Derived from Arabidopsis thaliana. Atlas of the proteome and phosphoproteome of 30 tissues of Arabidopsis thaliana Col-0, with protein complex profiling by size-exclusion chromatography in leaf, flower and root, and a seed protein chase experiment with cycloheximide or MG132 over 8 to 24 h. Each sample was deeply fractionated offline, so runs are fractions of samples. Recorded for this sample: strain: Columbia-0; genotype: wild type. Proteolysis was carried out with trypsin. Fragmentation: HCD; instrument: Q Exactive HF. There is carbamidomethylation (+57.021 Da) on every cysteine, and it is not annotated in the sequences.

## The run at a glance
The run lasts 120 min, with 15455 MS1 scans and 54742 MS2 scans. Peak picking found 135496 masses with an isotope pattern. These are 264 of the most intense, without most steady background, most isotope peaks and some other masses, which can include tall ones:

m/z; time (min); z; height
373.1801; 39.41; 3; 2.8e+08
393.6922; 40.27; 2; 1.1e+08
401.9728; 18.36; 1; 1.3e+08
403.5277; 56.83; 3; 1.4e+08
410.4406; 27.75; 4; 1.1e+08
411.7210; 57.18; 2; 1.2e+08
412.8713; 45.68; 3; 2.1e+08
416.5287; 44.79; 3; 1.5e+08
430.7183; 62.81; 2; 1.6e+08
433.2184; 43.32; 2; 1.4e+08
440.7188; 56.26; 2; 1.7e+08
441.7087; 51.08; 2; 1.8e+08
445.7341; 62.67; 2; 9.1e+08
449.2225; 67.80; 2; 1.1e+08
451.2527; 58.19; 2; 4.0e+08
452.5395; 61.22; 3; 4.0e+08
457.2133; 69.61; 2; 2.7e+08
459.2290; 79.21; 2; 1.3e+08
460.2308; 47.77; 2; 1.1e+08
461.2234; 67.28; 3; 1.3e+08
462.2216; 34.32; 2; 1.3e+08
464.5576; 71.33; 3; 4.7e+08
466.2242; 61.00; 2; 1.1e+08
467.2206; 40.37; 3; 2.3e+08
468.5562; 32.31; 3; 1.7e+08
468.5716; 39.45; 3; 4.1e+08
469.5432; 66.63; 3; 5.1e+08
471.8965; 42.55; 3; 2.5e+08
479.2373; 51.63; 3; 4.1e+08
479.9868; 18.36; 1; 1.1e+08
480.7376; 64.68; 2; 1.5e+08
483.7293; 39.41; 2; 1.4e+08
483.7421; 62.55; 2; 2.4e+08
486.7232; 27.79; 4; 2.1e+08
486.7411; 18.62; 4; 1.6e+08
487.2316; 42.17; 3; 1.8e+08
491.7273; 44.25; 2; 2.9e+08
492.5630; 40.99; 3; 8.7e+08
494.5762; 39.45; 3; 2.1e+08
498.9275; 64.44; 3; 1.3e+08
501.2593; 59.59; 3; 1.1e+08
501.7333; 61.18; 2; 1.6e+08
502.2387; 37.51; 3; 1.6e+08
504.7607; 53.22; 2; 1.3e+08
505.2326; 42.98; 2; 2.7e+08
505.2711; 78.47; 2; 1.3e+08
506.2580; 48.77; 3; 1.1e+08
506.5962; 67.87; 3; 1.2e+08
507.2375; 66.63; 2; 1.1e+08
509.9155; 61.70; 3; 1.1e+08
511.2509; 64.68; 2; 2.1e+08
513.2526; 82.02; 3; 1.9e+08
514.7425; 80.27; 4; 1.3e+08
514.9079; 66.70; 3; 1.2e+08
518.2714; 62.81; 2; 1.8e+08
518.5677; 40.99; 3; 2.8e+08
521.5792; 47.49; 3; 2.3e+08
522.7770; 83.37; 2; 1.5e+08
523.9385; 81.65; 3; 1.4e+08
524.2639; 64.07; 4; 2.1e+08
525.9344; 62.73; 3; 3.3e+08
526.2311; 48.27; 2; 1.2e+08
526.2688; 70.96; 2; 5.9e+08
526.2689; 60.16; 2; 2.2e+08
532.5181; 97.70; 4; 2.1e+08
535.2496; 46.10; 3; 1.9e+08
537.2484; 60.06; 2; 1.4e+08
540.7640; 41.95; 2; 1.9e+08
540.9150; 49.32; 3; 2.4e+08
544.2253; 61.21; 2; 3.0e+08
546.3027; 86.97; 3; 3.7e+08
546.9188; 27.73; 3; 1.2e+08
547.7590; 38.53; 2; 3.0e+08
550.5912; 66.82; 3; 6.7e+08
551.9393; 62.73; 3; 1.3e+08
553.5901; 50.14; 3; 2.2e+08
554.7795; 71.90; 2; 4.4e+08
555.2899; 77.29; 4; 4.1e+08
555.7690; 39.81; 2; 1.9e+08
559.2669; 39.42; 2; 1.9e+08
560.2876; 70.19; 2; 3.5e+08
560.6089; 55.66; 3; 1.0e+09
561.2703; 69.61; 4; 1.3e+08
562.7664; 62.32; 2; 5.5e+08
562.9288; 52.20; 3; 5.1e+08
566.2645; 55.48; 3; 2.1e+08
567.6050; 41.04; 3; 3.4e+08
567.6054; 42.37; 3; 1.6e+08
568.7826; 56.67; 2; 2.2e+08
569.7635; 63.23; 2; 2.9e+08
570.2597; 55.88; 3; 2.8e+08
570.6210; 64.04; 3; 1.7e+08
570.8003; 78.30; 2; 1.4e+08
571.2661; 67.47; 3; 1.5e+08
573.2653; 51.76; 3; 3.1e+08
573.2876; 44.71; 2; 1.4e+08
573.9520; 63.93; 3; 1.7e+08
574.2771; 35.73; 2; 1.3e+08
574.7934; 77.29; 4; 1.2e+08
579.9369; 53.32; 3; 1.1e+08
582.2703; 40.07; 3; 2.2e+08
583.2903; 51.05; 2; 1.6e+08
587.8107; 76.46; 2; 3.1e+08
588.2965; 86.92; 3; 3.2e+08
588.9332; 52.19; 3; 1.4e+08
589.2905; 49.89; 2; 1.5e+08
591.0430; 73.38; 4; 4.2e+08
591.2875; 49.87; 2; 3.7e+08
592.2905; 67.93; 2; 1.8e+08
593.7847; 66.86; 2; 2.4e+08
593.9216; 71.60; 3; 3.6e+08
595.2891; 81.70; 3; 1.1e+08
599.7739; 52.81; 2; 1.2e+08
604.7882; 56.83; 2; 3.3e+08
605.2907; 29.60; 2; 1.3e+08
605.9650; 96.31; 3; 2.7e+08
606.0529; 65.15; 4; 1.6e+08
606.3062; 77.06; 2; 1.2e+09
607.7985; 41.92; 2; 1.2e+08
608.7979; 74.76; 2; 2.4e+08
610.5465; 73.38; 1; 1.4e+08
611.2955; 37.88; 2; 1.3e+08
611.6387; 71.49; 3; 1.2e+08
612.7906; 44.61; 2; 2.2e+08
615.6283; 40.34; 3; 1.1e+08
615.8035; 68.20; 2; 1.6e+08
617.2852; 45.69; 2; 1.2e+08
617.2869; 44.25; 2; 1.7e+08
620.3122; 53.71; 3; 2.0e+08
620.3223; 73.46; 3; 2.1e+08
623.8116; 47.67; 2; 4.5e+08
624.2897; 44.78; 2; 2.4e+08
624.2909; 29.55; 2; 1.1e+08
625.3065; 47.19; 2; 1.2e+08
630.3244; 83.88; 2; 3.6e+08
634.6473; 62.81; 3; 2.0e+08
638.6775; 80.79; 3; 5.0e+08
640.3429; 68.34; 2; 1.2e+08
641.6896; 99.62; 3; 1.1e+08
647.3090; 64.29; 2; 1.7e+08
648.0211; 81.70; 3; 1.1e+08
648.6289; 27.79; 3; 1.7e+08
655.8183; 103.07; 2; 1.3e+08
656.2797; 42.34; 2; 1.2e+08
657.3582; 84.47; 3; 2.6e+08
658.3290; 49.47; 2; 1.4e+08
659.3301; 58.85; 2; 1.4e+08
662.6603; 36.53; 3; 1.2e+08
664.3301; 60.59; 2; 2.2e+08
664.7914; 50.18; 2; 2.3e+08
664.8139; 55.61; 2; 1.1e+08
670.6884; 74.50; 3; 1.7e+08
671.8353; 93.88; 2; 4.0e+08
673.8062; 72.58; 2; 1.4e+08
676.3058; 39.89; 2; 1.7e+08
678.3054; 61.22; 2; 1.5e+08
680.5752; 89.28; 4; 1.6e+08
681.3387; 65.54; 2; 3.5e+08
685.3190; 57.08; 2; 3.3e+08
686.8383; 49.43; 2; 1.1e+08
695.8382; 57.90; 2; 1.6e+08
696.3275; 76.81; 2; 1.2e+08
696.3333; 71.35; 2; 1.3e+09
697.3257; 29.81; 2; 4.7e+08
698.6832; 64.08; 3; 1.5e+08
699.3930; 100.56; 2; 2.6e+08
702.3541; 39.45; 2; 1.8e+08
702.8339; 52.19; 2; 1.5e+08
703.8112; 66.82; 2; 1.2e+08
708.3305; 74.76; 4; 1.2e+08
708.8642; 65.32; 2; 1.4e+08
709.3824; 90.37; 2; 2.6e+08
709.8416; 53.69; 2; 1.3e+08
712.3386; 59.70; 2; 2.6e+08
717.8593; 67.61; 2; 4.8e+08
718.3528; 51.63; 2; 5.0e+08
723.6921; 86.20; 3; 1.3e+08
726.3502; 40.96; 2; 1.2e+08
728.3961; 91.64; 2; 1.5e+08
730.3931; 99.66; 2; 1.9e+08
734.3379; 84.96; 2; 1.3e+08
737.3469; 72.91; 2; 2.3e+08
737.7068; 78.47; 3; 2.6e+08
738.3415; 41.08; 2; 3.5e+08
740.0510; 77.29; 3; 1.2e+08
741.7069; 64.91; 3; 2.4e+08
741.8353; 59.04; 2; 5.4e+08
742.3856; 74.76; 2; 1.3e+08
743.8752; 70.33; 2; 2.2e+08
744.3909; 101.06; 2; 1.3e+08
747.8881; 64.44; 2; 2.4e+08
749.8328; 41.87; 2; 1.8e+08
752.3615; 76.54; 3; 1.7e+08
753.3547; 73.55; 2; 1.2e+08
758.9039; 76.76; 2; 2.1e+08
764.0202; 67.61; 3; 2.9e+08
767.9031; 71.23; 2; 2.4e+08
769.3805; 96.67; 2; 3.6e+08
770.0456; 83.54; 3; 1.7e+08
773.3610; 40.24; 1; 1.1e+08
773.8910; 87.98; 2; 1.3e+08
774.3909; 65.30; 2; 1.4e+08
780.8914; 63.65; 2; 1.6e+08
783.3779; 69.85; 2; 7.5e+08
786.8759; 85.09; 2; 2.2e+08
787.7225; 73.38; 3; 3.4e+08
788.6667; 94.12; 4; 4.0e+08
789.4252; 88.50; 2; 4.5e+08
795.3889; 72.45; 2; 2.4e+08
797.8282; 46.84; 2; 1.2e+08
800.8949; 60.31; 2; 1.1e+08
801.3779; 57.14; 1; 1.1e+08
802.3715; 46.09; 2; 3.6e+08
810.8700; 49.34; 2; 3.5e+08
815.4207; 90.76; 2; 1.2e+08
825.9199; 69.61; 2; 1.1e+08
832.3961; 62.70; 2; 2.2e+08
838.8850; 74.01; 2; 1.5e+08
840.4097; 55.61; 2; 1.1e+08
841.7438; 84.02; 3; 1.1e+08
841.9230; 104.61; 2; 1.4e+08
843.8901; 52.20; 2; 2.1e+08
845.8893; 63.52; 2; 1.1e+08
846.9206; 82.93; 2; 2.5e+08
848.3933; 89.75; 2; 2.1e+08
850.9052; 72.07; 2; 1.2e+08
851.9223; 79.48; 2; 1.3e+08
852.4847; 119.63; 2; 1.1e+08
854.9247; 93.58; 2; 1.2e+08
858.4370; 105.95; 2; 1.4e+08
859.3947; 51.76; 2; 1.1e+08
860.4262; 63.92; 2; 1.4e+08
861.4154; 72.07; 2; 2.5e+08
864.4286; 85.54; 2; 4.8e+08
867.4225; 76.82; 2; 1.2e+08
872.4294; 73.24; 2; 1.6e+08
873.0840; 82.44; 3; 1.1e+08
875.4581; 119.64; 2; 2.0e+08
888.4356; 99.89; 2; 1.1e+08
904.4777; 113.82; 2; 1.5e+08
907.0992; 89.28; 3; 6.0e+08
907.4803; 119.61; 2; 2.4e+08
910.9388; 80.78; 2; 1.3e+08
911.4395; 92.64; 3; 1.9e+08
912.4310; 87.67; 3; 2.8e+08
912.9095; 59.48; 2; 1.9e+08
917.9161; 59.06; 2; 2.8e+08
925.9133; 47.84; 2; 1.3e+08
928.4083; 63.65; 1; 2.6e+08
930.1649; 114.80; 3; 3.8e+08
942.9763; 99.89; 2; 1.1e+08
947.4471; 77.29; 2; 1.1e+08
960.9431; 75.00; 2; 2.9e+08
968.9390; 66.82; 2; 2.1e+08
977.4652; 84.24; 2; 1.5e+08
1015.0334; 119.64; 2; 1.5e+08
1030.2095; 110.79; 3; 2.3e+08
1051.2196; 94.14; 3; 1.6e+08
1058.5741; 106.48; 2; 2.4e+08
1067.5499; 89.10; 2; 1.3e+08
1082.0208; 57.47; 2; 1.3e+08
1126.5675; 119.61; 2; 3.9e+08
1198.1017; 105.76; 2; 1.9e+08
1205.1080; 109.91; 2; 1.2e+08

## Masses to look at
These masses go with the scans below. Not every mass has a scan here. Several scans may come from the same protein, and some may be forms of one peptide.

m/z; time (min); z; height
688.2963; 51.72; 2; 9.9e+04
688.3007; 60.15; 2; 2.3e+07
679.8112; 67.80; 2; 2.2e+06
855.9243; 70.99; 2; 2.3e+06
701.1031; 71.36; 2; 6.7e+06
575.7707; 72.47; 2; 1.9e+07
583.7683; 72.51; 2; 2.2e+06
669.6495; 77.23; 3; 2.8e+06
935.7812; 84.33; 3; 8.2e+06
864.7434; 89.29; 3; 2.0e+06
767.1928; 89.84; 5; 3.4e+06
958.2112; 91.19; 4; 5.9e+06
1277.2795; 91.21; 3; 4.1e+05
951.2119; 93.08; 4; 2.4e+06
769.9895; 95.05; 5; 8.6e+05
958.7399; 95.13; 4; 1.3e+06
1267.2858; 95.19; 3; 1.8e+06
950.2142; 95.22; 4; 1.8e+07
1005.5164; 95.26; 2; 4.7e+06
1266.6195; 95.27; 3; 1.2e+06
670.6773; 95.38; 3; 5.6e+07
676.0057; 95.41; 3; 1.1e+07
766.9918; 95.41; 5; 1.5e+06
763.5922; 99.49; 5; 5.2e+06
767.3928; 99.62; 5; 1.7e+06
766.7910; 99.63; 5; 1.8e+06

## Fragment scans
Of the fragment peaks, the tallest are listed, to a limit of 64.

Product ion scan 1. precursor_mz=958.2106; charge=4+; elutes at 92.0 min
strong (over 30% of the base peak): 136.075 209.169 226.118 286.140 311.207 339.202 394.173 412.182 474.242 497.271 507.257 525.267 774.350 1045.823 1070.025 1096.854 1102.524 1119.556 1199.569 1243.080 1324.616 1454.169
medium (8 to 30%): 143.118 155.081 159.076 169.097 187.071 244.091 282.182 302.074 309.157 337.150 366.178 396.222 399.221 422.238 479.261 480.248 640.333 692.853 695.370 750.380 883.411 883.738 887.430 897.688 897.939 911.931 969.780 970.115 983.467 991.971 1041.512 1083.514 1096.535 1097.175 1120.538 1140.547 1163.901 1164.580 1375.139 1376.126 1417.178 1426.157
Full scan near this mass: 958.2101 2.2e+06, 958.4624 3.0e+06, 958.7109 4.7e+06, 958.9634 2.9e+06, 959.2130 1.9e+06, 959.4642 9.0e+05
Peak identities:
| m/z | ion |
|---|---|
| 525.267 | b6 |
| 1070.025 | y18(2+) |
| 1102.524 | y29(3+) |
| 497.271 | a6 |
| 1243.080 | y21(2+) |
| 507.257 | b6-H2O |
| 474.242 | y4 |
| 412.182 | b5 |
| 1324.616 | y22(2+) |
| 136.075 | Y immonium |
| 286.140 | internal GID |
| 226.118 | internal GPA |
| 339.202 | internal GPAI |
| 394.173 | b5-H2O |
| 1119.556 | y19(2+) |
| 1454.169 | y25(2+) |
| 774.350 | y7 |
| 1045.823 | y27(3+) |
| 1199.569 | y20(2+) |
| 970.115 | y25(3+) 13C |
| 991.971 | y16(2+) |
| 187.071 | b2 |
| 155.081 | internal GP |
| 883.738 | y22(3+) 13C |
| 1375.139 | y23(2+) |
| 169.097 | internal PA |
| 1041.512 | y17(2+) |
| 282.182 | internal PAI |
| 695.370 | b8 |
| 883.411 | y22(3+) |
| 750.380 | y13(2+) |
| 399.221 | internal IGID |
| 887.430 | y8 |
| 244.091 | b3 |
| 969.780 | y25(3+) |
| 983.467 | y16-NH3(2+) |
| 1083.514 | y28(3+) |
| 1163.901 | y31(3+) |
| 1164.580 | b13-H2O |
| 159.076 | a2 |
Proposed sequence: GEGPAIGIDLGTTYSCVGVW(+31.99)QHDRVEIIANDQGNR 85%

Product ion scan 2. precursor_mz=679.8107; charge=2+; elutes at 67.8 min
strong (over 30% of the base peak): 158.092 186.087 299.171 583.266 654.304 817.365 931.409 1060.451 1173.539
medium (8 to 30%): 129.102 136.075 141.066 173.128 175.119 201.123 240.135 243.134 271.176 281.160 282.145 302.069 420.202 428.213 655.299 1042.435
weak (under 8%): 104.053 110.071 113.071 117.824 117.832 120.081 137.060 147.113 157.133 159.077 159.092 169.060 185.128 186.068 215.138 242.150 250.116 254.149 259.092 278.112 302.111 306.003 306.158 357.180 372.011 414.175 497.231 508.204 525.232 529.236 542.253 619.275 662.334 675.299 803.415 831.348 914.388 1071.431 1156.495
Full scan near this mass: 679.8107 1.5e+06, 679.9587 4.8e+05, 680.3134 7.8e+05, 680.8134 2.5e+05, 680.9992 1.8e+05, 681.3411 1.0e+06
Peak identities:
| m/z | ion |
|---|---|
| 1060.451 | y8 |
| 931.409 | y7 |
| 186.087 | b2 |
| 654.304 | y5 |
| 158.092 | a2 |
| 299.171 | b3 |
| 1173.539 | y9 |
| 817.365 | y6 |
| 583.266 | y4 |
| 175.119 | y1 |
| 243.134 | internal LE |
| 282.145 | b3-NH3 |
| 420.202 | y3 |
| 136.075 | Y immonium |
| 281.160 | b3-H2O |
| 428.213 | b4 |
| 271.176 | a3 |
| 1042.435 | y8-H2O |
| 215.138 | internal LE-CO |
| 525.232 | b5-NH3 |
| 306.158 | y2 |
| 278.112 | internal NY |
| 357.180 | internal LEN |
| 914.388 | y7-NH3 |
| 185.128 | internal AL |
| 169.060 | b2-NH3 |
| 542.253 | b5 |
| 104.053 | M immonium |
| 157.133 | internal AL-CO |
Proposed sequence: NALENYAYNMR 99%

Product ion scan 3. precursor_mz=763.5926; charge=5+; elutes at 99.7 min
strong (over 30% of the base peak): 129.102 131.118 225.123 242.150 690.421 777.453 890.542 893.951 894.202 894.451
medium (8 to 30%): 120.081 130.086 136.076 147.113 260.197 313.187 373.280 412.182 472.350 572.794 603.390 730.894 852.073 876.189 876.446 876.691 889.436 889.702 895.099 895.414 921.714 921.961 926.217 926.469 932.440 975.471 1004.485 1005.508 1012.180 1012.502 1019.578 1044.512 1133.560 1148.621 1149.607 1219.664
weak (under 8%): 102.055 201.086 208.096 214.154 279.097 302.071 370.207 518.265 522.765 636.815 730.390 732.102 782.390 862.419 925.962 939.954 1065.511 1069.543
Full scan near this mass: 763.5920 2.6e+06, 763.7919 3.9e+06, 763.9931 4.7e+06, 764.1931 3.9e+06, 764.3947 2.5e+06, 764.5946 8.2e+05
Peak identities:
| m/z | ion |
|---|---|
| 777.453 | y7 |
| 242.150 | b2 |
| 894.451 | b16-NH3(2+) |
| 890.542 | y8 |
| 129.102 | y1-H2O |
| 225.123 | b2-NH3 |
| 690.421 | y6 |
| 1019.578 | y9 |
| 147.113 | y1 |
| 313.187 | b3 |
| 1148.621 | y10 |
| 1219.664 | y11 |
| 260.197 | y2 |
| 136.076 | Y immonium |
| 120.081 | F immonium |
| 373.280 | y3 |
| 1005.508 | y18(2+) |
| 889.436 | b24(3+) |
| 975.471 | b26(3+) |
| 472.350 | y4 |
| 130.086 | y1-NH3 |
| 603.390 | y5 |
| 214.154 | a2 |
| 102.055 | E immonium |
| 370.207 | b4 |
| 201.086 | internal AE |
Proposed sequence: IQAGPADKPMIYVEYKGEEKEFAAEEISSMVLIK 90%

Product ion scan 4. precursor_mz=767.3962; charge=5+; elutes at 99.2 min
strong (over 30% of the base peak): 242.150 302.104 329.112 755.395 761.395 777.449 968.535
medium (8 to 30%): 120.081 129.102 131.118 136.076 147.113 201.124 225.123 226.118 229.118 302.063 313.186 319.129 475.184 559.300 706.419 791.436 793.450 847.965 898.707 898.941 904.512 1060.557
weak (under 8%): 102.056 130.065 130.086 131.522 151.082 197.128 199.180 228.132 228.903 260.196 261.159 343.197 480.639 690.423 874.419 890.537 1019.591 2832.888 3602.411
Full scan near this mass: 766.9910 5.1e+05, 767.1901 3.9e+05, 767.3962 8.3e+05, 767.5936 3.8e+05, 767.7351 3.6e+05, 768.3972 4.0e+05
Peak identities:
| m/z | ion |
|---|---|
| 242.150 | b2 |
| 777.449 | y7 |
| 129.102 | y1-H2O |
| 225.123 | b2-NH3 |
| 847.965 | y15(2+) |
| 147.113 | y1 |
| 313.186 | b3 |
| 136.076 | Y immonium |
| 120.081 | F immonium |
| 226.118 | internal AGP |
| 1060.557 | y19-H2O(2+) |
| 260.196 | y2 |
| 890.537 | y8 |
| 1019.591 | y9 |
| 690.423 | y6 |
| 130.086 | y1-NH3 |
| 102.056 | E immonium |
Proposed sequence: IQAGPADKPM(+15.99)IYVEYKGEEKEFAAEEISSMVLIK as its M+3 isotope 90%

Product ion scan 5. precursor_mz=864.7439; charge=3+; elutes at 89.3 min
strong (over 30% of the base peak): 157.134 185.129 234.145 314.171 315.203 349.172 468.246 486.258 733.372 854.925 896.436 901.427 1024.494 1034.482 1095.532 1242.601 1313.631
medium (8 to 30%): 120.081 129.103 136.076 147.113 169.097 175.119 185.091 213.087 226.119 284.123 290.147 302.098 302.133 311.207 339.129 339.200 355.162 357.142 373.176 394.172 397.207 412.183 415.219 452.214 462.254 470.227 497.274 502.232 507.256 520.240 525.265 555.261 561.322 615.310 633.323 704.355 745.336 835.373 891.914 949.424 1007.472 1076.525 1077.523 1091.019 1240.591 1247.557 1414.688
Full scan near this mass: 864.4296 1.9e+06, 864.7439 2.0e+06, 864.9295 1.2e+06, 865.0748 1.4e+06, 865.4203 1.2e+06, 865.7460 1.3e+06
Peak identities:
| m/z | ion |
|---|---|
| 1034.482 | y18(2+) |
| 901.427 | y7 |
| 497.274 | a6 |
| 525.265 | b6 |
| 1414.688 | b15-H2O |
| 949.424 | y16(2+) |
| 745.336 | y5 |
| 290.147 | y2 |
| 136.076 | Y immonium |
| 835.373 | y14(2+) |
| 1091.019 | y19(2+) |
| 507.256 | b6-H2O |
| 373.176 | y5(2+) |
| 1247.557 | y10 |
| 412.183 | b5 |
| 891.914 | y15(2+) |
| 394.172 | b5-H2O |
| 175.119 | y1 |
| 555.261 | y4 |
Proposed sequence: GEGPAIGIDLGTTYSCVGVW(+3.99)QHDR 40%

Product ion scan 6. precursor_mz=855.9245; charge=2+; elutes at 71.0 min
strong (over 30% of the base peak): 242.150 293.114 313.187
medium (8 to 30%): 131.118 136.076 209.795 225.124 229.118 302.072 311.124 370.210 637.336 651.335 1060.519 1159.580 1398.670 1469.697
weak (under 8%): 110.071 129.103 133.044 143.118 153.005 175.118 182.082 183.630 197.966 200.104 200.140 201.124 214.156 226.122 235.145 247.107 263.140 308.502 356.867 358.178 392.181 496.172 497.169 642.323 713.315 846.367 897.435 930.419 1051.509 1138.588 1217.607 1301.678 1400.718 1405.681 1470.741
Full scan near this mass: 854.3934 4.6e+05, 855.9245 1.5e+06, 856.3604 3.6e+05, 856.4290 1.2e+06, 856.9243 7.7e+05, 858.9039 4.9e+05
Relative to scan 3, this peptide measures about 2103.09 Da lighter. The peaks in common include that scan's b2, b3 and b4.
Peak identities:
| m/z | ion |
|---|---|
| 242.150 | b2 |
| 293.114 | y2-H2O |
| 313.187 | b3 |
| 1469.697 | y13 |
| 229.118 | internal VE |
| 136.076 | Y immonium |
| 225.124 | b2-NH3 |
| 311.124 | y2 |
| 370.210 | b4 |
| 651.335 | b12(2+) |
| 1398.670 | y12 |
| 1400.718 | b13 |
| 1138.588 | b11 |
| 201.124 | internal VE-CO |
| 930.419 | y7 |
| 235.145 | internal YV-CO |
| 263.140 | internal YV |
| 1301.678 | b12 |
| 358.178 | internal PM(+15.99)I |
| 392.181 | y3-H2O |
| 642.323 | b12-H2O(2+) |
| 214.156 | a2 |
| 182.082 | y1 |
| 200.104 | internal QA |
Proposed sequence: IQAGPADKPM(+15.99)IYVEY 98%

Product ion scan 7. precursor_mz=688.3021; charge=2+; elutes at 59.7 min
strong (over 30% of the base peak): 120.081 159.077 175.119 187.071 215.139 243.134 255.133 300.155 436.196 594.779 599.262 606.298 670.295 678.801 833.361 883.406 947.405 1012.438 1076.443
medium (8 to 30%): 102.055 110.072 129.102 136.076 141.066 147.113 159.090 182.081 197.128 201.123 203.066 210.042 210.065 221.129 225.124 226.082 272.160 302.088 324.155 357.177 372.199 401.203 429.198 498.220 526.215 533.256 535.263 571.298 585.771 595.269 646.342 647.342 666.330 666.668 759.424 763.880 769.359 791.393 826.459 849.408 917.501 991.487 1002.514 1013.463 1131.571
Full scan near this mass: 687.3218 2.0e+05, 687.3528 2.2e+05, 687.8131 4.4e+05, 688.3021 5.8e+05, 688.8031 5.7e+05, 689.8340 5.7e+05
Peak identities:
| m/z | ion |
|---|---|
| 670.295 | y5 |
| 947.405 | y7 |
| 833.361 | y6 |
| 599.262 | y4 |
| 187.071 | b2 |
| 606.298 | y5-CH4SO |
| 1076.443 | y8 |
| 883.406 | y7-CH4SO |
| 159.077 | a2 |
| 300.155 | b3 |
| 436.196 | y3 |
| 175.119 | y1 |
| 535.263 | y4-CH4SO |
| 429.198 | b4 |
| 526.215 | b5-NH3 |
| 102.055 | E immonium |
| 136.076 | Y immonium |
| 769.359 | y6-CH4SO |
| 401.203 | a4 |
| 357.177 | internal LEN |
| 272.160 | a3 |
| 595.269 | y9(2+) |
| 372.199 | y3-CH4SO |
Proposed sequence: N(+0.98)ALENYAYNM(+15.99)R 98%

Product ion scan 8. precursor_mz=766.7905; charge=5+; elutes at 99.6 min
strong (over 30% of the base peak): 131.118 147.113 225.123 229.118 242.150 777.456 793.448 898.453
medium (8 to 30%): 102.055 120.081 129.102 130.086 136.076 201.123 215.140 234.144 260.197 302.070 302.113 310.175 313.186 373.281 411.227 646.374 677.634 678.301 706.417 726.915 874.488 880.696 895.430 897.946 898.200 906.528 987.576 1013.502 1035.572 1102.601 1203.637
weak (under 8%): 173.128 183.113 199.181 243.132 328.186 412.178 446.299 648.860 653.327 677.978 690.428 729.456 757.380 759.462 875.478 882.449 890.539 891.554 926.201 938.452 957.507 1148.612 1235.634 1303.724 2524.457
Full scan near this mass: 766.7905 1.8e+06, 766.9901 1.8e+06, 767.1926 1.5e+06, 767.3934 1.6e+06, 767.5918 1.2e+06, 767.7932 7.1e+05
Against scan 3, the neutral mass is about 15.99 Da heavier. Recurring here: that scan's b2, b3, y1, y2 and y3. Moved by the same mass, divided by the ion's charge: that scan's y6 to 706.417, y7 to 793.448, y8 to 906.528, y9 to 1035.572, y18(2+) to 1013.502.
Peak identities:
| m/z | ion |
|---|---|
| 242.150 | b2 |
| 793.448 | y7 |
| 225.123 | b2-NH3 |
| 229.118 | internal VE |
| 147.113 | y1 |
| 120.081 | F immonium |
| 129.102 | y1-H2O |
| 260.197 | y2 |
| 201.123 | internal IS |
| 313.186 | b3 |
| 136.076 | Y immonium |
| 906.528 | y8 |
| 706.417 | y6 |
| 130.086 | y1-NH3 |
| 215.140 | internal EI-CO |
| 1013.502 | y18(2+) |
| 373.281 | y3 |
| 1035.572 | y9 |
| 102.055 | E immonium |
| 757.380 | b14(2+) |
| 173.128 | internal IS-CO |
| 653.327 | b7 |
| 183.113 | internal IS-H2O |
| 243.132 | internal EI |
Proposed sequence: IQAGPADKPMIYVEYKGEEKEFAAEEISSM(+15.99)VLIK 90%

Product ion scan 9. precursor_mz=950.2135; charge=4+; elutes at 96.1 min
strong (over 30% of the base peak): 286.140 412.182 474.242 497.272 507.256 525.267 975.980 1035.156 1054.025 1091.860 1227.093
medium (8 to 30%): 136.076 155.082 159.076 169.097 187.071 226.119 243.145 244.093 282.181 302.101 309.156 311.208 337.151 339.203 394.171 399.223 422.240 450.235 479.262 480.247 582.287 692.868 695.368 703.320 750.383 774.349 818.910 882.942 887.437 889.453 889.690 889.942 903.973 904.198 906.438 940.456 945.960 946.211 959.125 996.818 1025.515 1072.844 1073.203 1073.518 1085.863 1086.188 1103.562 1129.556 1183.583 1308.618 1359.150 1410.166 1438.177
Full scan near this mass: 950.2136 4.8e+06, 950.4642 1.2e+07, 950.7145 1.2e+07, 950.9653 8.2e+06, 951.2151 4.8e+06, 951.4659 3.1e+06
Against scan 1, this peptide measures about 31.99 Da lighter. Shared peaks include scan 1's b3, b5, b6, b8, y4, y7, y8 and y13(2+). Moved by the same mass, divided by the ion's charge: that scan's y16(2+) to 975.980, y17(2+) to 1025.515, y18(2+) to 1054.025, y19(2+) to 1103.562, y20(2+) to 1183.583.
Peak identities:
| m/z | ion |
|---|---|
| 1091.860 | y29(3+) |
| 1054.025 | y18(2+) |
| 525.267 | b6 |
| 497.272 | a6 |
| 1227.093 | y21(2+) |
| 975.980 | y16(2+) |
| 507.256 | b6-H2O |
| 474.242 | y4 |
| 286.140 | internal GID |
| 412.182 | b5 |
| 1035.156 | y27(3+) |
| 226.119 | internal GPA |
| 1308.618 | y22(2+) |
| 959.125 | y25(3+) |
| 1183.583 | y20(2+) |
| 1103.562 | y19(2+) |
| 394.171 | b5-H2O |
| 996.818 | y26(3+) |
| 1129.556 | y10 |
| 339.203 | internal GPAI |
| 1438.177 | y25(2+) |
| 818.910 | y14(2+) |
| 136.076 | Y immonium |
| 1359.150 | y23(2+) |
| 774.349 | y7 |
| 882.942 | y15(2+) |
| 750.383 | y13(2+) |
| 169.097 | internal PA |
| 945.960 | prec-NH3(4+) |
| 703.320 | y6 |
| 244.093 | b3 |
| 399.223 | internal IGID |
| 695.368 | b8 |
| 906.438 | y23(3+) |
| 692.868 | y12(2+) |
| 1025.515 | y17(2+) |
| 946.211 | prec-NH3(4+) 13C |
| 1072.844 | y28(3+) |
| 582.287 | b7 |
| 187.071 | b2 |
| 282.181 | internal PAI |
| 155.082 | internal GP |
| 159.076 | a2 |
| 887.437 | y8 |
Proposed sequence: GEGPAIGIDLGTTYSCVGVWQHDRVEIIANDQGNR 99%

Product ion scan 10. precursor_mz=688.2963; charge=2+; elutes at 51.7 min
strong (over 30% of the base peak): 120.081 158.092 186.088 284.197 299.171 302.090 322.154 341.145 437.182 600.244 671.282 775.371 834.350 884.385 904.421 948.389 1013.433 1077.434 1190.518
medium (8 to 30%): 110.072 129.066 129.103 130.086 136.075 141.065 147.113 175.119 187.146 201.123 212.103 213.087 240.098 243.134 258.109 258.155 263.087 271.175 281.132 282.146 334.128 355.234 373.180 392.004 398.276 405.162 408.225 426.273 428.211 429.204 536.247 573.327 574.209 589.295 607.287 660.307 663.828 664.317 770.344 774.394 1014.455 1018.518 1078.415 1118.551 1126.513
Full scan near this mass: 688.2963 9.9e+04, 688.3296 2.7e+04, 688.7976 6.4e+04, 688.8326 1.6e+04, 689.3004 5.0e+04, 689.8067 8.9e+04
Relative to scan 2, the neutral mass is about 16.97 Da heavier. The peaks in common include scan 2's b2, b3, b4 and y1. Shifted by that mass: scan 2's y3 to 437.182, y4 to 600.244, y5 to 671.282, y6 to 834.350, y7 to 948.389.
Peak identities:
| m/z | ion |
|---|---|
| 299.171 | b3 |
| 186.088 | b2 |
| 158.092 | a2 |
| 322.154 | y2 |
| 671.282 | y5 |
| 948.389 | y7 |
| 1077.434 | y8 |
| 600.244 | y4 |
| 437.182 | y3 |
| 1013.433 | y8-CH4SO |
| 884.385 | y7-CH4SO |
| 834.350 | y6 |
| 1190.518 | y9 |
| 258.155 | y2-CH4SO |
| 175.119 | y1 |
| 428.211 | b4 |
| 607.287 | y5-CH4SO |
| 243.134 | internal LE |
| 136.075 | Y immonium |
| 271.175 | a3 |
| 770.344 | y6-CH4SO |
| 282.146 | b3-NH3 |
| 536.247 | y4-CH4SO |
| 1126.513 | y9-CH4SO |
Proposed sequence: NALENYAYN(+0.98)M(+15.99)R 99%

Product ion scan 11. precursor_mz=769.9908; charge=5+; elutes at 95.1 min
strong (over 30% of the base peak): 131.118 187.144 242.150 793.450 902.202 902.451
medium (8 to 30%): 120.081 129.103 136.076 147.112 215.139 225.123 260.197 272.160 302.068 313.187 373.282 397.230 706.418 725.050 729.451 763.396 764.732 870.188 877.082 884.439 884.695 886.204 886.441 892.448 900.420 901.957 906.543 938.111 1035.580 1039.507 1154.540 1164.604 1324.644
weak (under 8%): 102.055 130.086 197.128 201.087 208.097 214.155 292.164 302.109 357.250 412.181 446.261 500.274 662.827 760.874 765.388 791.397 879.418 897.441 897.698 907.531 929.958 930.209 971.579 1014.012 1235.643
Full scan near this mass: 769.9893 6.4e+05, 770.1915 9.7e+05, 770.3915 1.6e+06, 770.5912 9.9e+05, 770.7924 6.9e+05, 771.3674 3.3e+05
Against scan 8, the neutral mass is about 16.00 Da heavier. The peaks in common include scan 8's b3, y1, y2, y3, y6, y7, y8 and y9. Moved by the same mass, divided by the ion's charge: scan 8's b14(2+) to 765.388.
Peak identities:
| m/z | ion |
|---|---|
| 242.150 | b2 |
| 793.450 | y7 |
| 187.144 | y3(2+) |
| 902.451 | b16-NH3(2+) |
| 225.123 | b2-NH3 |
| 147.112 | y1 |
| 906.543 | y8 |
| 313.187 | b3 |
| 260.197 | y2 |
| 706.418 | y6 |
| 129.103 | y1-H2O |
| 1035.580 | y9 |
| 120.081 | F immonium |
| 136.076 | Y immonium |
| 901.957 | b16-H2O(2+) |
| 729.451 | y7-CH4SO |
| 397.230 | y7(2+) |
| 373.282 | y3 |
| 214.155 | a2 |
| 102.055 | E immonium |
| 971.579 | y9-CH4SO |
| 765.388 | b14(2+) |
| 130.086 | y1-NH3 |
| 201.087 | internal AE |
| 292.164 | internal YK |
Proposed sequence: IQAGPADKPM(+15.99)IYVEYKGEEKEFAAEEISSM(+15.99)VLIK 90%
Probable co-eluting peptide: TIGLDFEGM(+15.99)IADIK, charge 2, m/z 769.89; its peaks: b2 215.139, b3 272.160, y4 446.261, b5 500.274, y8 892.448, y9 1039.507, y10 1154.540, y12 1324.644

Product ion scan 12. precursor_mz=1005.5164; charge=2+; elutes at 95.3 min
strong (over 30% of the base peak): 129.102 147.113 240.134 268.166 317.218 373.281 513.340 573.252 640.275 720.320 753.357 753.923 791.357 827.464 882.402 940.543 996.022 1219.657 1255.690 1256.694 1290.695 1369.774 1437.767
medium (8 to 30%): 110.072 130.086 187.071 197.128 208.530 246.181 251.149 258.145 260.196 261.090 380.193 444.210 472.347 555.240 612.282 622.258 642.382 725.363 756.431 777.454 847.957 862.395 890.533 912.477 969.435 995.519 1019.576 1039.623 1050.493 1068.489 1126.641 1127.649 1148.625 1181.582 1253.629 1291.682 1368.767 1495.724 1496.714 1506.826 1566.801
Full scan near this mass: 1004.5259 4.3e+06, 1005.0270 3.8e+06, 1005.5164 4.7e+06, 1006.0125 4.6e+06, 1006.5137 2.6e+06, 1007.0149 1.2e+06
Relative to scan 3, this peptide measures about 1803.91 Da lighter. Shared peaks include that scan's y2, y3, y4, y7, y8, y9, y10 and y11.
Peak identities:
| m/z | ion |
|---|---|
| 129.102 | y1-H2O |
| 1219.657 | y11 |
| 147.113 | y1 |
| 1437.767 | y13 |
| 573.252 | b5 |
| 1290.695 | y12 |
| 720.320 | b6 |
| 791.357 | b7 |
| 373.281 | y3 |
| 1148.625 | y10 |
| 1566.801 | y14 |
| 555.240 | b5-H2O |
| 777.454 | y7 |
| 1019.576 | y9 |
| 260.196 | y2 |
| 912.477 | y16(2+) |
| 862.395 | b8 |
| 847.957 | y15(2+) |
| 187.071 | b2 |
| 130.086 | y1-NH3 |
| 444.210 | b4 |
| 890.533 | y8 |
| 472.347 | y4 |
Proposed sequence: GEEKEFAAEEISSMVLIK 90%
Probable co-eluting peptide: EMLEHLESVLANEPVAVK, charge 2, m/z 1004.52; its peaks: y2 246.181, b2 261.090, y3 317.218, y5 513.340, b5 640.275, y6 642.382, b6 753.357, y8 827.464, b7 882.402, y9 940.543, b8 969.435, y11 1126.641, b10 1181.582, y12 1255.690, y13 1368.767

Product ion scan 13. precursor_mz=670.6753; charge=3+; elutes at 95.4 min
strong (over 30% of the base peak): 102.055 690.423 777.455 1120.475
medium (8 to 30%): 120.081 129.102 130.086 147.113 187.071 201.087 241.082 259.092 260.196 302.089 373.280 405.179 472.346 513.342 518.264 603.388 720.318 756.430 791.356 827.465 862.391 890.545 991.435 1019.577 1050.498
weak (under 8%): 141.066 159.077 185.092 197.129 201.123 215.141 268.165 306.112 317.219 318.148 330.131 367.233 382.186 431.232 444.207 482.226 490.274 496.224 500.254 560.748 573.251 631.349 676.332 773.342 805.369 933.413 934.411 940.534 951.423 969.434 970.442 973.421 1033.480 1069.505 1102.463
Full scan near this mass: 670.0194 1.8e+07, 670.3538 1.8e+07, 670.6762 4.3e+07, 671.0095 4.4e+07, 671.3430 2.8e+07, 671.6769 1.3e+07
The same neutral mass as scan 12, in a different charge state and at about the same time. Shared peaks include that scan's b8, y1, y2, y3, y4, y7, y8 and y9.
Peak identities:
| m/z | ion |
|---|---|
| 777.455 | y7 |
| 1120.475 | b10 |
| 690.423 | y6 |
| 102.055 | E immonium |
| 147.113 | y1 |
| 862.391 | b8 |
| 991.435 | b9 |
| 791.356 | b7 |
| 890.545 | y8 |
| 373.280 | y3 |
| 259.092 | internal EE |
| 405.179 | internal SSMV |
| 187.071 | b2 |
| 1019.577 | y9 |
| 120.081 | F immonium |
| 201.087 | internal AE |
| 260.196 | y2 |
| 130.086 | y1-NH3 |
| 603.388 | y5 |
| 129.102 | y1-H2O |
| 472.346 | y4 |
| 720.318 | b6 |
| 241.082 | internal EE-H2O |
| 159.077 | a2 |
| 318.148 | internal SMV |
| 496.224 | b9(2+) |
| 1102.463 | b10-H2O |
| 431.232 | internal SMVL |
| 330.131 | internal AEE |
| 573.251 | b5 |
| 306.112 | internal SSM |
| 773.342 | b7-H2O |
| 560.748 | b10(2+) |
| 444.207 | b4 |
| 201.123 | internal IS |
| 973.421 | b9-H2O |
Proposed sequence: GEEKEFAAEEISSMVLIK 99%
Probable co-eluting peptide: EMLEHLESVLANEPVAVK, charge 3, m/z 670.02; its peaks: y3 317.219, y5 513.342, y8 827.465, b8 969.434

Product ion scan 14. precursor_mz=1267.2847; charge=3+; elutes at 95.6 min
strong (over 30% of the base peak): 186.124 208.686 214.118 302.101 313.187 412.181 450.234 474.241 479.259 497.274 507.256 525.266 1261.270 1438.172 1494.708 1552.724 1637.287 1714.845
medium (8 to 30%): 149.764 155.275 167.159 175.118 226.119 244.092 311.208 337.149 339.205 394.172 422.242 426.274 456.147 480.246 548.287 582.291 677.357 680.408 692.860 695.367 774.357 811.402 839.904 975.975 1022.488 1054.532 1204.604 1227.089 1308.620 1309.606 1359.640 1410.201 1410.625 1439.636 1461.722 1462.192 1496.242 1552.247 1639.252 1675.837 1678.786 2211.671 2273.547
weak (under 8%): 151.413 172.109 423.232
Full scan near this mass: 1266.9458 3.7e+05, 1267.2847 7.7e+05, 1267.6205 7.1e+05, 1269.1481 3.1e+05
Peak identities:
| m/z | ion |
|---|---|
| 525.266 | b6 |
| 1637.287 | y29(2+) |
| 497.274 | a6 |
| 474.241 | y4 |
| 412.181 | b5 |
| 507.256 | b6-H2O |
| 1438.172 | y25(2+) |
| 1494.708 | y26(2+) |
| 975.975 | y16(2+) |
| 226.119 | internal GPA |
| 695.367 | b8 |
| 1552.247 | y27(2+) |
| 394.172 | b5-H2O |
| 677.357 | b8-H2O |
| 1227.089 | y21(2+) |
| 1308.620 | y22(2+) |
| 692.860 | y12(2+) |
| 582.291 | b7 |
| 175.118 | y1 |
| 244.092 | b3 |
Proposed sequence: GEGPAIGIDLGTTYSCVGVWQHDRVEIIANDQGNR as its M+2 isotope 90%

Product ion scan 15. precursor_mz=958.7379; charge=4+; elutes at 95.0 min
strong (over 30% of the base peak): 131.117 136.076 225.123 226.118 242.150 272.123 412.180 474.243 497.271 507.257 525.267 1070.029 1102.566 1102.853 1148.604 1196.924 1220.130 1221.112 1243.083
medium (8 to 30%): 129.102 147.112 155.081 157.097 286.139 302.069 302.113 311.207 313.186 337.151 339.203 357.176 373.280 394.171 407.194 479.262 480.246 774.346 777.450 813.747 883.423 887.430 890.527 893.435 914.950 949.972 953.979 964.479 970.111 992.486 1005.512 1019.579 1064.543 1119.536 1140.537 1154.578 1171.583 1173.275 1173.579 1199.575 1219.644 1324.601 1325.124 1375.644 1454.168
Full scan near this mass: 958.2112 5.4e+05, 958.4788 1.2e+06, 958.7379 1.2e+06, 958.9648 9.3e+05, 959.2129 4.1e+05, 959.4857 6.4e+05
Peak identities:
| m/z | ion |
|---|---|
| 242.150 | b2 |
| 1196.924 | y32(3+) |
| 272.123 | internal AAE |
| 136.076 | Y immonium |
| 226.118 | internal AGP |
| 225.123 | b2-NH3 |
| 1148.604 | y10 |
| 313.186 | b3 |
| 129.102 | y1-H2O |
| 777.450 | y7 |
| 890.527 | y8 |
| 1019.579 | y9 |
| 1219.644 | y11 |
| 1005.512 | y18(2+) |
| 373.280 | y3 |
| 953.979 | prec-NH3(4+) |
| 147.112 | y1 |
| 1173.275 | y31(3+) |
Proposed sequence: IQAGPADKPM(+15.99)IYVEYKGEEKEFAAEEISSMVLIK as its M+2 isotope 90%

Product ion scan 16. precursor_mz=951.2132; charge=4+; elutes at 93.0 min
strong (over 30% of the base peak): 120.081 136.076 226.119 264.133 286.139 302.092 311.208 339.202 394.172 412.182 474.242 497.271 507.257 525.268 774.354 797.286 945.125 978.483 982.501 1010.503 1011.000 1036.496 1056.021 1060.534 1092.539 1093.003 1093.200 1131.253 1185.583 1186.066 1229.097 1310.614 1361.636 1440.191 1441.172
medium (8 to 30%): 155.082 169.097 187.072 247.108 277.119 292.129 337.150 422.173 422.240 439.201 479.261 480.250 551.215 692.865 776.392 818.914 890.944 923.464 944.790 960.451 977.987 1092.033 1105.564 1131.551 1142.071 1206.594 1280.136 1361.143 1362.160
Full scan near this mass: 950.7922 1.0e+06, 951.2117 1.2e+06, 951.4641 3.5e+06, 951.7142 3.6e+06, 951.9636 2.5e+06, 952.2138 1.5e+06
Peak identities:
| m/z | ion |
|---|---|
| 525.268 | b6 |
| 1056.021 | y18(2+) |
| 1093.200 | y29(3+) |
| 497.271 | a6 |
| 1229.097 | y21(2+) |
| 507.257 | b6-H2O |
| 474.242 | y4 |
| 978.483 | y16(2+) 13C |
| 412.182 | b5 |
| 286.139 | internal GID |
| 226.119 | internal GPA |
| 1361.636 | y23(2+) 13C |
| 1310.614 | y22(2+) |
| 394.172 | b5-H2O |
| 1036.496 | y27(3+) |
| 1185.583 | y20(2+) |
| 982.501 | y9-H2O |
| 1440.191 | y25(2+) |
| 136.076 | Y immonium |
| 774.354 | y7 |
| 339.202 | internal GPAI |
| 1105.564 | y19(2+) |
| 960.451 | y25(3+) |
| 977.987 | y16(2+) |
| 818.914 | y14(2+) |
| 1361.143 | y23(2+) |
| 187.072 | b2 |
| 692.865 | y12(2+) |
Proposed sequence: GEGPAIGIDLGTTYSCVGVW(+3.99)QHDRVEIIANDQGNR 40%

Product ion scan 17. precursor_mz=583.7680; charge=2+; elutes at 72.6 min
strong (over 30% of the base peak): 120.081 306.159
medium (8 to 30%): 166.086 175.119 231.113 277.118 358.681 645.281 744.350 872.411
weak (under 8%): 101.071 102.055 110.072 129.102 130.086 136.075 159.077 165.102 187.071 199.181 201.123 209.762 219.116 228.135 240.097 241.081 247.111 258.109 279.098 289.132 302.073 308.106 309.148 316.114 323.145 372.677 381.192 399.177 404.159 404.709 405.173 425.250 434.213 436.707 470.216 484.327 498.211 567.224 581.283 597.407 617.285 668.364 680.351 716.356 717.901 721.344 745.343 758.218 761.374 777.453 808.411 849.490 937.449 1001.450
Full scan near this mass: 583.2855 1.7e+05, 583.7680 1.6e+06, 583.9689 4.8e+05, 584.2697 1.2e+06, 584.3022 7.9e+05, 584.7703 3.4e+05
Peak identities:
| m/z | ion |
|---|---|
| 120.081 | F immonium |
| 277.118 | y2-H2O |
| 166.086 | y1 |
| 744.350 | b6 |
| 645.281 | b5 |
| 872.411 | b7 |
| 498.211 | b4 |
| 102.055 | E immonium |
| 101.071 | Q immonium |
| 617.285 | a5 |
| 1001.450 | b8 |
| 405.173 | y3-H2O |
| 110.072 | H immonium |
| 219.116 | a2 |
| 581.283 | b5-CH4SO |
| 680.351 | b6-CH4SO |
| 808.411 | b7-CH4SO |
| 716.356 | a6 |
| 937.449 | b8-CH4SO |
| 323.145 | b5(2+) |
| 434.213 | b4-CH4SO |
| 436.707 | b7(2+) |
| 372.677 | b6(2+) |
| 470.216 | a4 |
| 247.111 | b2 |
| 399.177 | internal NHF |
Proposed sequence: M(+15.99)VNHFVQEF 99%

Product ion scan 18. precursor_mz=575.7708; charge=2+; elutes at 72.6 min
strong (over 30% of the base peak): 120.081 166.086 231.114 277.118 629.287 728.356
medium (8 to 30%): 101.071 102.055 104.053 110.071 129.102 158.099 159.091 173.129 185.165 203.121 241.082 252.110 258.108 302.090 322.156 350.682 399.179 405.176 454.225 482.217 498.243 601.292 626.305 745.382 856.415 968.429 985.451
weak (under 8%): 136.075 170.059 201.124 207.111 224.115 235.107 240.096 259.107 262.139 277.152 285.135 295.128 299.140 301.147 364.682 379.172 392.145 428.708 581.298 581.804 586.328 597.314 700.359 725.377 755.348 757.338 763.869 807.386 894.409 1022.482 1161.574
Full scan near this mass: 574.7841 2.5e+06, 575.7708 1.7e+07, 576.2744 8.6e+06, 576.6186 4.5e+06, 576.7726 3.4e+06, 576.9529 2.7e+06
Compared with scan 17, the neutral mass is about 15.99 Da lighter. Shared peaks include scan 17's y1. Moved by the same mass, divided by the ion's charge: scan 17's b2 to 231.114, b4 to 482.217, b5 to 629.287, b6 to 728.356, b6(2+) to 364.682.
Peak identities:
| m/z | ion |
|---|---|
| 120.081 | F immonium |
| 166.086 | y1 |
| 277.118 | y2-H2O |
| 629.287 | b5 |
| 728.356 | b6 |
| 231.114 | b2 |
| 203.121 | a2 |
| 856.415 | b7 |
| 482.217 | b4 |
| 601.292 | a5 |
| 454.225 | a4 |
| 104.053 | M immonium |
| 102.055 | E immonium |
| 985.451 | b8 |
| 399.179 | internal NHF |
| 405.176 | y3-H2O |
| 252.110 | internal NH |
| 498.243 | internal VNHF |
| 101.071 | Q immonium |
| 258.108 | internal QE |
| 110.071 | H immonium |
| 968.429 | b8-NH3 |
| 700.359 | a6 |
| 295.128 | y2 |
| 285.135 | internal HF |
| 224.115 | internal NH-CO |
| 364.682 | b6(2+) |
| 428.708 | b7(2+) |
| 240.096 | internal QE-H2O |
Proposed sequence: MVNHFVQEF 99%

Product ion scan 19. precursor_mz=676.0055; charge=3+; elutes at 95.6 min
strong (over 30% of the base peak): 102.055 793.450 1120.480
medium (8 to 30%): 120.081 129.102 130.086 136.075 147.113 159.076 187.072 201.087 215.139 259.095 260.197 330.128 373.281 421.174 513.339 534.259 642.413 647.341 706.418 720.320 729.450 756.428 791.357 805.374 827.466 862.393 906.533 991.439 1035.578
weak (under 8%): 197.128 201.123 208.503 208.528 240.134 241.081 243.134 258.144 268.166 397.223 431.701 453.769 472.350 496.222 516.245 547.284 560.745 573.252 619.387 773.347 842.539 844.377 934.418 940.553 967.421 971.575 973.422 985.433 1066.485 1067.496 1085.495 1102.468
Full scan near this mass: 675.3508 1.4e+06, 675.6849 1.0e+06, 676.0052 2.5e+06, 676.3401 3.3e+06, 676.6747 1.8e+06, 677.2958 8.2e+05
Against scan 12, this peptide measures about 15.98 Da heavier. Recurring here: that scan's b5, b6, b7, b8, y1, y2, y3 and y4.
Peak identities:
| m/z | ion |
|---|---|
| 793.450 | y7 |
| 1120.480 | b10 |
| 102.055 | E immonium |
| 706.418 | y6 |
| 147.113 | y1 |
| 729.450 | y7-CH4SO |
| 862.393 | b8 |
| 791.357 | b7 |
| 906.533 | y8 |
| 991.439 | b9 |
| 260.197 | y2 |
| 129.102 | y1-H2O |
| 120.081 | F immonium |
| 130.086 | y1-NH3 |
| 534.259 | internal EKEF |
| 201.087 | internal AE |
| 187.072 | b2 |
| 259.095 | internal EE |
| 720.320 | b6 |
| 1035.578 | y9 |
| 215.139 | internal EI-CO |
| 373.281 | y3 |
| 159.076 | a2 |
| 421.174 | internal SSM(+15.99)V |
| 330.128 | internal AEE |
| 201.123 | internal IS |
| 241.081 | internal EE-H2O |
| 619.387 | y5 |
| 573.252 | b5 |
| 973.422 | b9-H2O |
| 243.134 | internal EI |
| 842.539 | y8-CH4SO |
| 560.745 | b10(2+) |
| 472.350 | y4 |
| 496.222 | b9(2+) |
| 240.134 | internal EK-H2O |
| 1102.468 | b10-H2O |
| 773.347 | b7-H2O |
| 453.769 | y8(2+) |
| 431.701 | b8(2+) |
| 844.377 | b8-H2O |
| 258.144 | internal EK |
| 971.575 | y9-CH4SO |
Proposed sequence: GEEKEFAAEEISSM(+15.99)VLIK 99%
Probable co-eluting peptide: EM(+15.99)LEHLESVLANEPVAVK, charge 3, m/z 675.35; its peaks: y5 513.339, y7 756.428, y8 827.466, y9 940.553, b8 985.433

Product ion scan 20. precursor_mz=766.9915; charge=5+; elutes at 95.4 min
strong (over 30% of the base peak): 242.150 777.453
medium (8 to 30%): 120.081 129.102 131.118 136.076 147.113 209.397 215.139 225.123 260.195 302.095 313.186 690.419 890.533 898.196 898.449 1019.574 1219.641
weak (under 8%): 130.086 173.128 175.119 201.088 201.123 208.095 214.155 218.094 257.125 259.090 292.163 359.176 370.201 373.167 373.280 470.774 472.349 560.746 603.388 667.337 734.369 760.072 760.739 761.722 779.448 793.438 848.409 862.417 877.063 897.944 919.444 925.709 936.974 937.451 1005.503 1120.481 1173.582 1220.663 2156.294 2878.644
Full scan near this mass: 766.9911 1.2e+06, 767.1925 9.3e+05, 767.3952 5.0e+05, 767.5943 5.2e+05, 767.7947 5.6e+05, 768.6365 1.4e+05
Peak identities:
| m/z | ion |
|---|---|
| 242.150 | b2 |
| 777.453 | y7 |
| 225.123 | b2-NH3 |
| 129.102 | y1-H2O |
| 313.186 | b3 |
| 890.533 | y8 |
| 690.419 | y6 |
| 147.113 | y1 |
| 120.081 | F immonium |
| 136.076 | Y immonium |
| 1019.574 | y9 |
| 260.195 | y2 |
| 1219.641 | y11 |
| 373.280 | y3 |
| 603.388 | y5 |
| 1005.503 | y18(2+) |
| 259.090 | internal EE |
| 214.155 | a2 |
| 173.128 | internal IS-CO |
| 201.123 | internal IS |
| 472.349 | y4 |
| 130.086 | y1-NH3 |
| 201.088 | internal AE |
| 370.201 | b4 |
| 257.125 | internal QAG |
| 292.163 | internal YK |
Proposed sequence: IQAGPADKPM(+15.99)IYVEYKGEEKEFAAEEISSMVLIK as its M+1 isotope 90%

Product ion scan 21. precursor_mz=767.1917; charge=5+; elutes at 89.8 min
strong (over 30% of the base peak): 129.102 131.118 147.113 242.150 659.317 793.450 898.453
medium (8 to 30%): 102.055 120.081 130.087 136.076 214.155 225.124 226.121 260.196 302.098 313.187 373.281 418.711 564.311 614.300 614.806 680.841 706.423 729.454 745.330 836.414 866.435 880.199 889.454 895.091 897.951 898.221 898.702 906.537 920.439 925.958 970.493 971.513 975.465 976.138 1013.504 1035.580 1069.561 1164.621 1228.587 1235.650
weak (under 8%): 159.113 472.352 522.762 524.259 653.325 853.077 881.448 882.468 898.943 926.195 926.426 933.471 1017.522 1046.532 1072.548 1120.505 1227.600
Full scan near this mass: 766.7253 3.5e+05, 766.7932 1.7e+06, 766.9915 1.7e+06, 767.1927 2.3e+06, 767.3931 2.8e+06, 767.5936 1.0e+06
Peak identities:
| m/z | ion |
|---|---|
| 242.150 | b2 |
| 793.450 | y7 |
| 129.102 | y1-H2O |
| 147.113 | y1 |
| 225.124 | b2-NH3 |
| 706.423 | y6 |
| 906.537 | y8 |
| 313.187 | b3 |
| 1035.580 | y9 |
| 136.076 | Y immonium |
| 260.196 | y2 |
| 120.081 | F immonium |
| 1164.621 | y10 |
| 729.454 | y7-CH4SO |
| 373.281 | y3 |
| 214.155 | a2 |
| 102.055 | E immonium |
| 1013.504 | y18(2+) |
| 130.087 | y1-NH3 |
| 1235.650 | y11 |
| 226.121 | internal AGP |
| 975.465 | b26(3+) |
| 889.454 | b24(3+) |
| 472.352 | y4 |
| 653.325 | b7 |
Proposed sequence: IQAGPADKPMIYVEYKGEEKEFAAEEISSM(+15.99)VLIK as its M+2 isotope 90%

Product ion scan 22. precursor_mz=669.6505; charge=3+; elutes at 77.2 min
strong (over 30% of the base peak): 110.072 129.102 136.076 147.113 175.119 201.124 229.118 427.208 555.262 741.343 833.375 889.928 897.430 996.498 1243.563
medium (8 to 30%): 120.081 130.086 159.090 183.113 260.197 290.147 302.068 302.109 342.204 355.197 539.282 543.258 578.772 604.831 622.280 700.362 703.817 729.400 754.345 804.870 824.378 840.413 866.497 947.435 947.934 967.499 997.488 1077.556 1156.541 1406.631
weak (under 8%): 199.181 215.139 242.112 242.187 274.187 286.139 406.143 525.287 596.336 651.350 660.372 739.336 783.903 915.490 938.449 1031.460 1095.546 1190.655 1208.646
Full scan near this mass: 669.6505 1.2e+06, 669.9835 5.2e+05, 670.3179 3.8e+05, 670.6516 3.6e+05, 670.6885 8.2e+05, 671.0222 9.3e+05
Peak identities:
| m/z | ion |
|---|---|
| 229.118 | b2 |
| 897.430 | y7 |
| 741.343 | y5 |
| 201.124 | a2 |
| 833.375 | y14(2+) |
| 889.928 | y15(2+) |
| 1243.563 | y10 |
| 136.076 | Y immonium |
| 110.072 | H immonium |
| 555.262 | y4 |
| 175.119 | y1 |
| 996.498 | y8 |
| 427.208 | y3 |
| 622.280 | y10(2+) |
| 754.345 | y12(2+) |
| 703.817 | y11(2+) |
| 1156.541 | y9 |
| 804.870 | y13(2+) |
| 840.413 | y6 |
| 290.147 | y2 |
| 824.378 | y14-H2O(2+) |
| 947.934 | y16(2+) 13C |
| 159.090 | W immonium |
| 1406.631 | y11 |
| 578.772 | y9(2+) |
| 342.204 | b3 |
| 947.435 | y16(2+) |
| 286.139 | internal DLG |
Proposed sequence: IDLGTTYSCVGVWQHDR 99%

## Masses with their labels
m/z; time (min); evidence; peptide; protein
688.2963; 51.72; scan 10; NALENYAYN(+0.98)M(+15.99)R; HSP70-1 (or a close relative)
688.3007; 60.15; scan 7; N(+0.98)ALENYAYNM(+15.99)R; HSP70-1 (or a close relative)
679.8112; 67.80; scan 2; NALENYAYNMR; HSP70-1 (or a close relative)
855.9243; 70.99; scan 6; IQAGPADKPM(+15.99)IYVEY; HSP70-1
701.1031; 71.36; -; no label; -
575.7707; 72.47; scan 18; MVNHFVQEF; HSP70-1 (or a close relative)
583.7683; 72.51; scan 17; M(+15.99)VNHFVQEF; HSP70-1 (or a close relative)
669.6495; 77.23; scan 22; IDLGTTYSCVGVWQHDR; HSP70-1 (or a close relative)
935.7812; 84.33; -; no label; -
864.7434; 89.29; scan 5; GEGPAIGIDLGTTYSCVGVW(+3.99)QHDR (only a guess); HSP70-1 (or a close relative), if the peptide is right
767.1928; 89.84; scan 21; IQAGPADKPMIYVEYKGEEKEFAAEEISSM(+15.99)VLIK as its M+2 isotope; HSP70-1
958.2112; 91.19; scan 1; GEGPAIGIDLGTTYSCVGVW(+31.99)QHDRVEIIANDQGNR; HSP70-1 (or a close relative)
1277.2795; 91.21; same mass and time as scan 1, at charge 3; GEGPAIGIDLGTTYSCVGVW(+31.99)QHDRVEIIANDQGNR; HSP70-1 (or a close relative)
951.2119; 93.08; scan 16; GEGPAIGIDLGTTYSCVGVW(+3.99)QHDRVEIIANDQGNR (only a guess); HSP70-1 (or a close relative), if the peptide is right
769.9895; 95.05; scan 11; IQAGPADKPM(+15.99)IYVEYKGEEKEFAAEEISSM(+15.99)VLIK; HSP70-1
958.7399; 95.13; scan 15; IQAGPADKPM(+15.99)IYVEYKGEEKEFAAEEISSMVLIK as its M+2 isotope; HSP70-1
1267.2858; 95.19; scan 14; GEGPAIGIDLGTTYSCVGVWQHDRVEIIANDQGNR as its M+2 isotope; HSP70-1 (or a close relative)
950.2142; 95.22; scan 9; GEGPAIGIDLGTTYSCVGVWQHDRVEIIANDQGNR; HSP70-1 (or a close relative)
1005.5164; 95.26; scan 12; GEEKEFAAEEISSMVLIK; HSP70-1
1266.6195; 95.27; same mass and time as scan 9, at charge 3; GEGPAIGIDLGTTYSCVGVWQHDRVEIIANDQGNR; HSP70-1 (or a close relative)
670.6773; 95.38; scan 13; GEEKEFAAEEISSMVLIK; HSP70-1
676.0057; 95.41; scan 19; GEEKEFAAEEISSM(+15.99)VLIK; HSP70-1
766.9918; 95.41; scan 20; IQAGPADKPM(+15.99)IYVEYKGEEKEFAAEEISSMVLIK as its M+1 isotope; HSP70-1
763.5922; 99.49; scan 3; IQAGPADKPMIYVEYKGEEKEFAAEEISSMVLIK; HSP70-1
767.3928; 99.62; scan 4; IQAGPADKPM(+15.99)IYVEYKGEEKEFAAEEISSMVLIK as its M+3 isotope; HSP70-1
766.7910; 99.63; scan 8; IQAGPADKPMIYVEYKGEEKEFAAEEISSM(+15.99)VLIK; HSP70-1

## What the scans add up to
- Scans 1, 2, 3, 4, 6, 7, 8, 9, 10, 11, 12, 13, 14, 15, 17, 18, 19, 20, 21 and 22: 7 peptides of Heat shock 70 kDa protein 1 (HSP70-1, P22953). These scans cover residues 5-39, 97-130, 243-251 and 546-556 of its 651 residues. 4 of the peptides could also come from a close relative. Scans 5 and 16 may belong here too.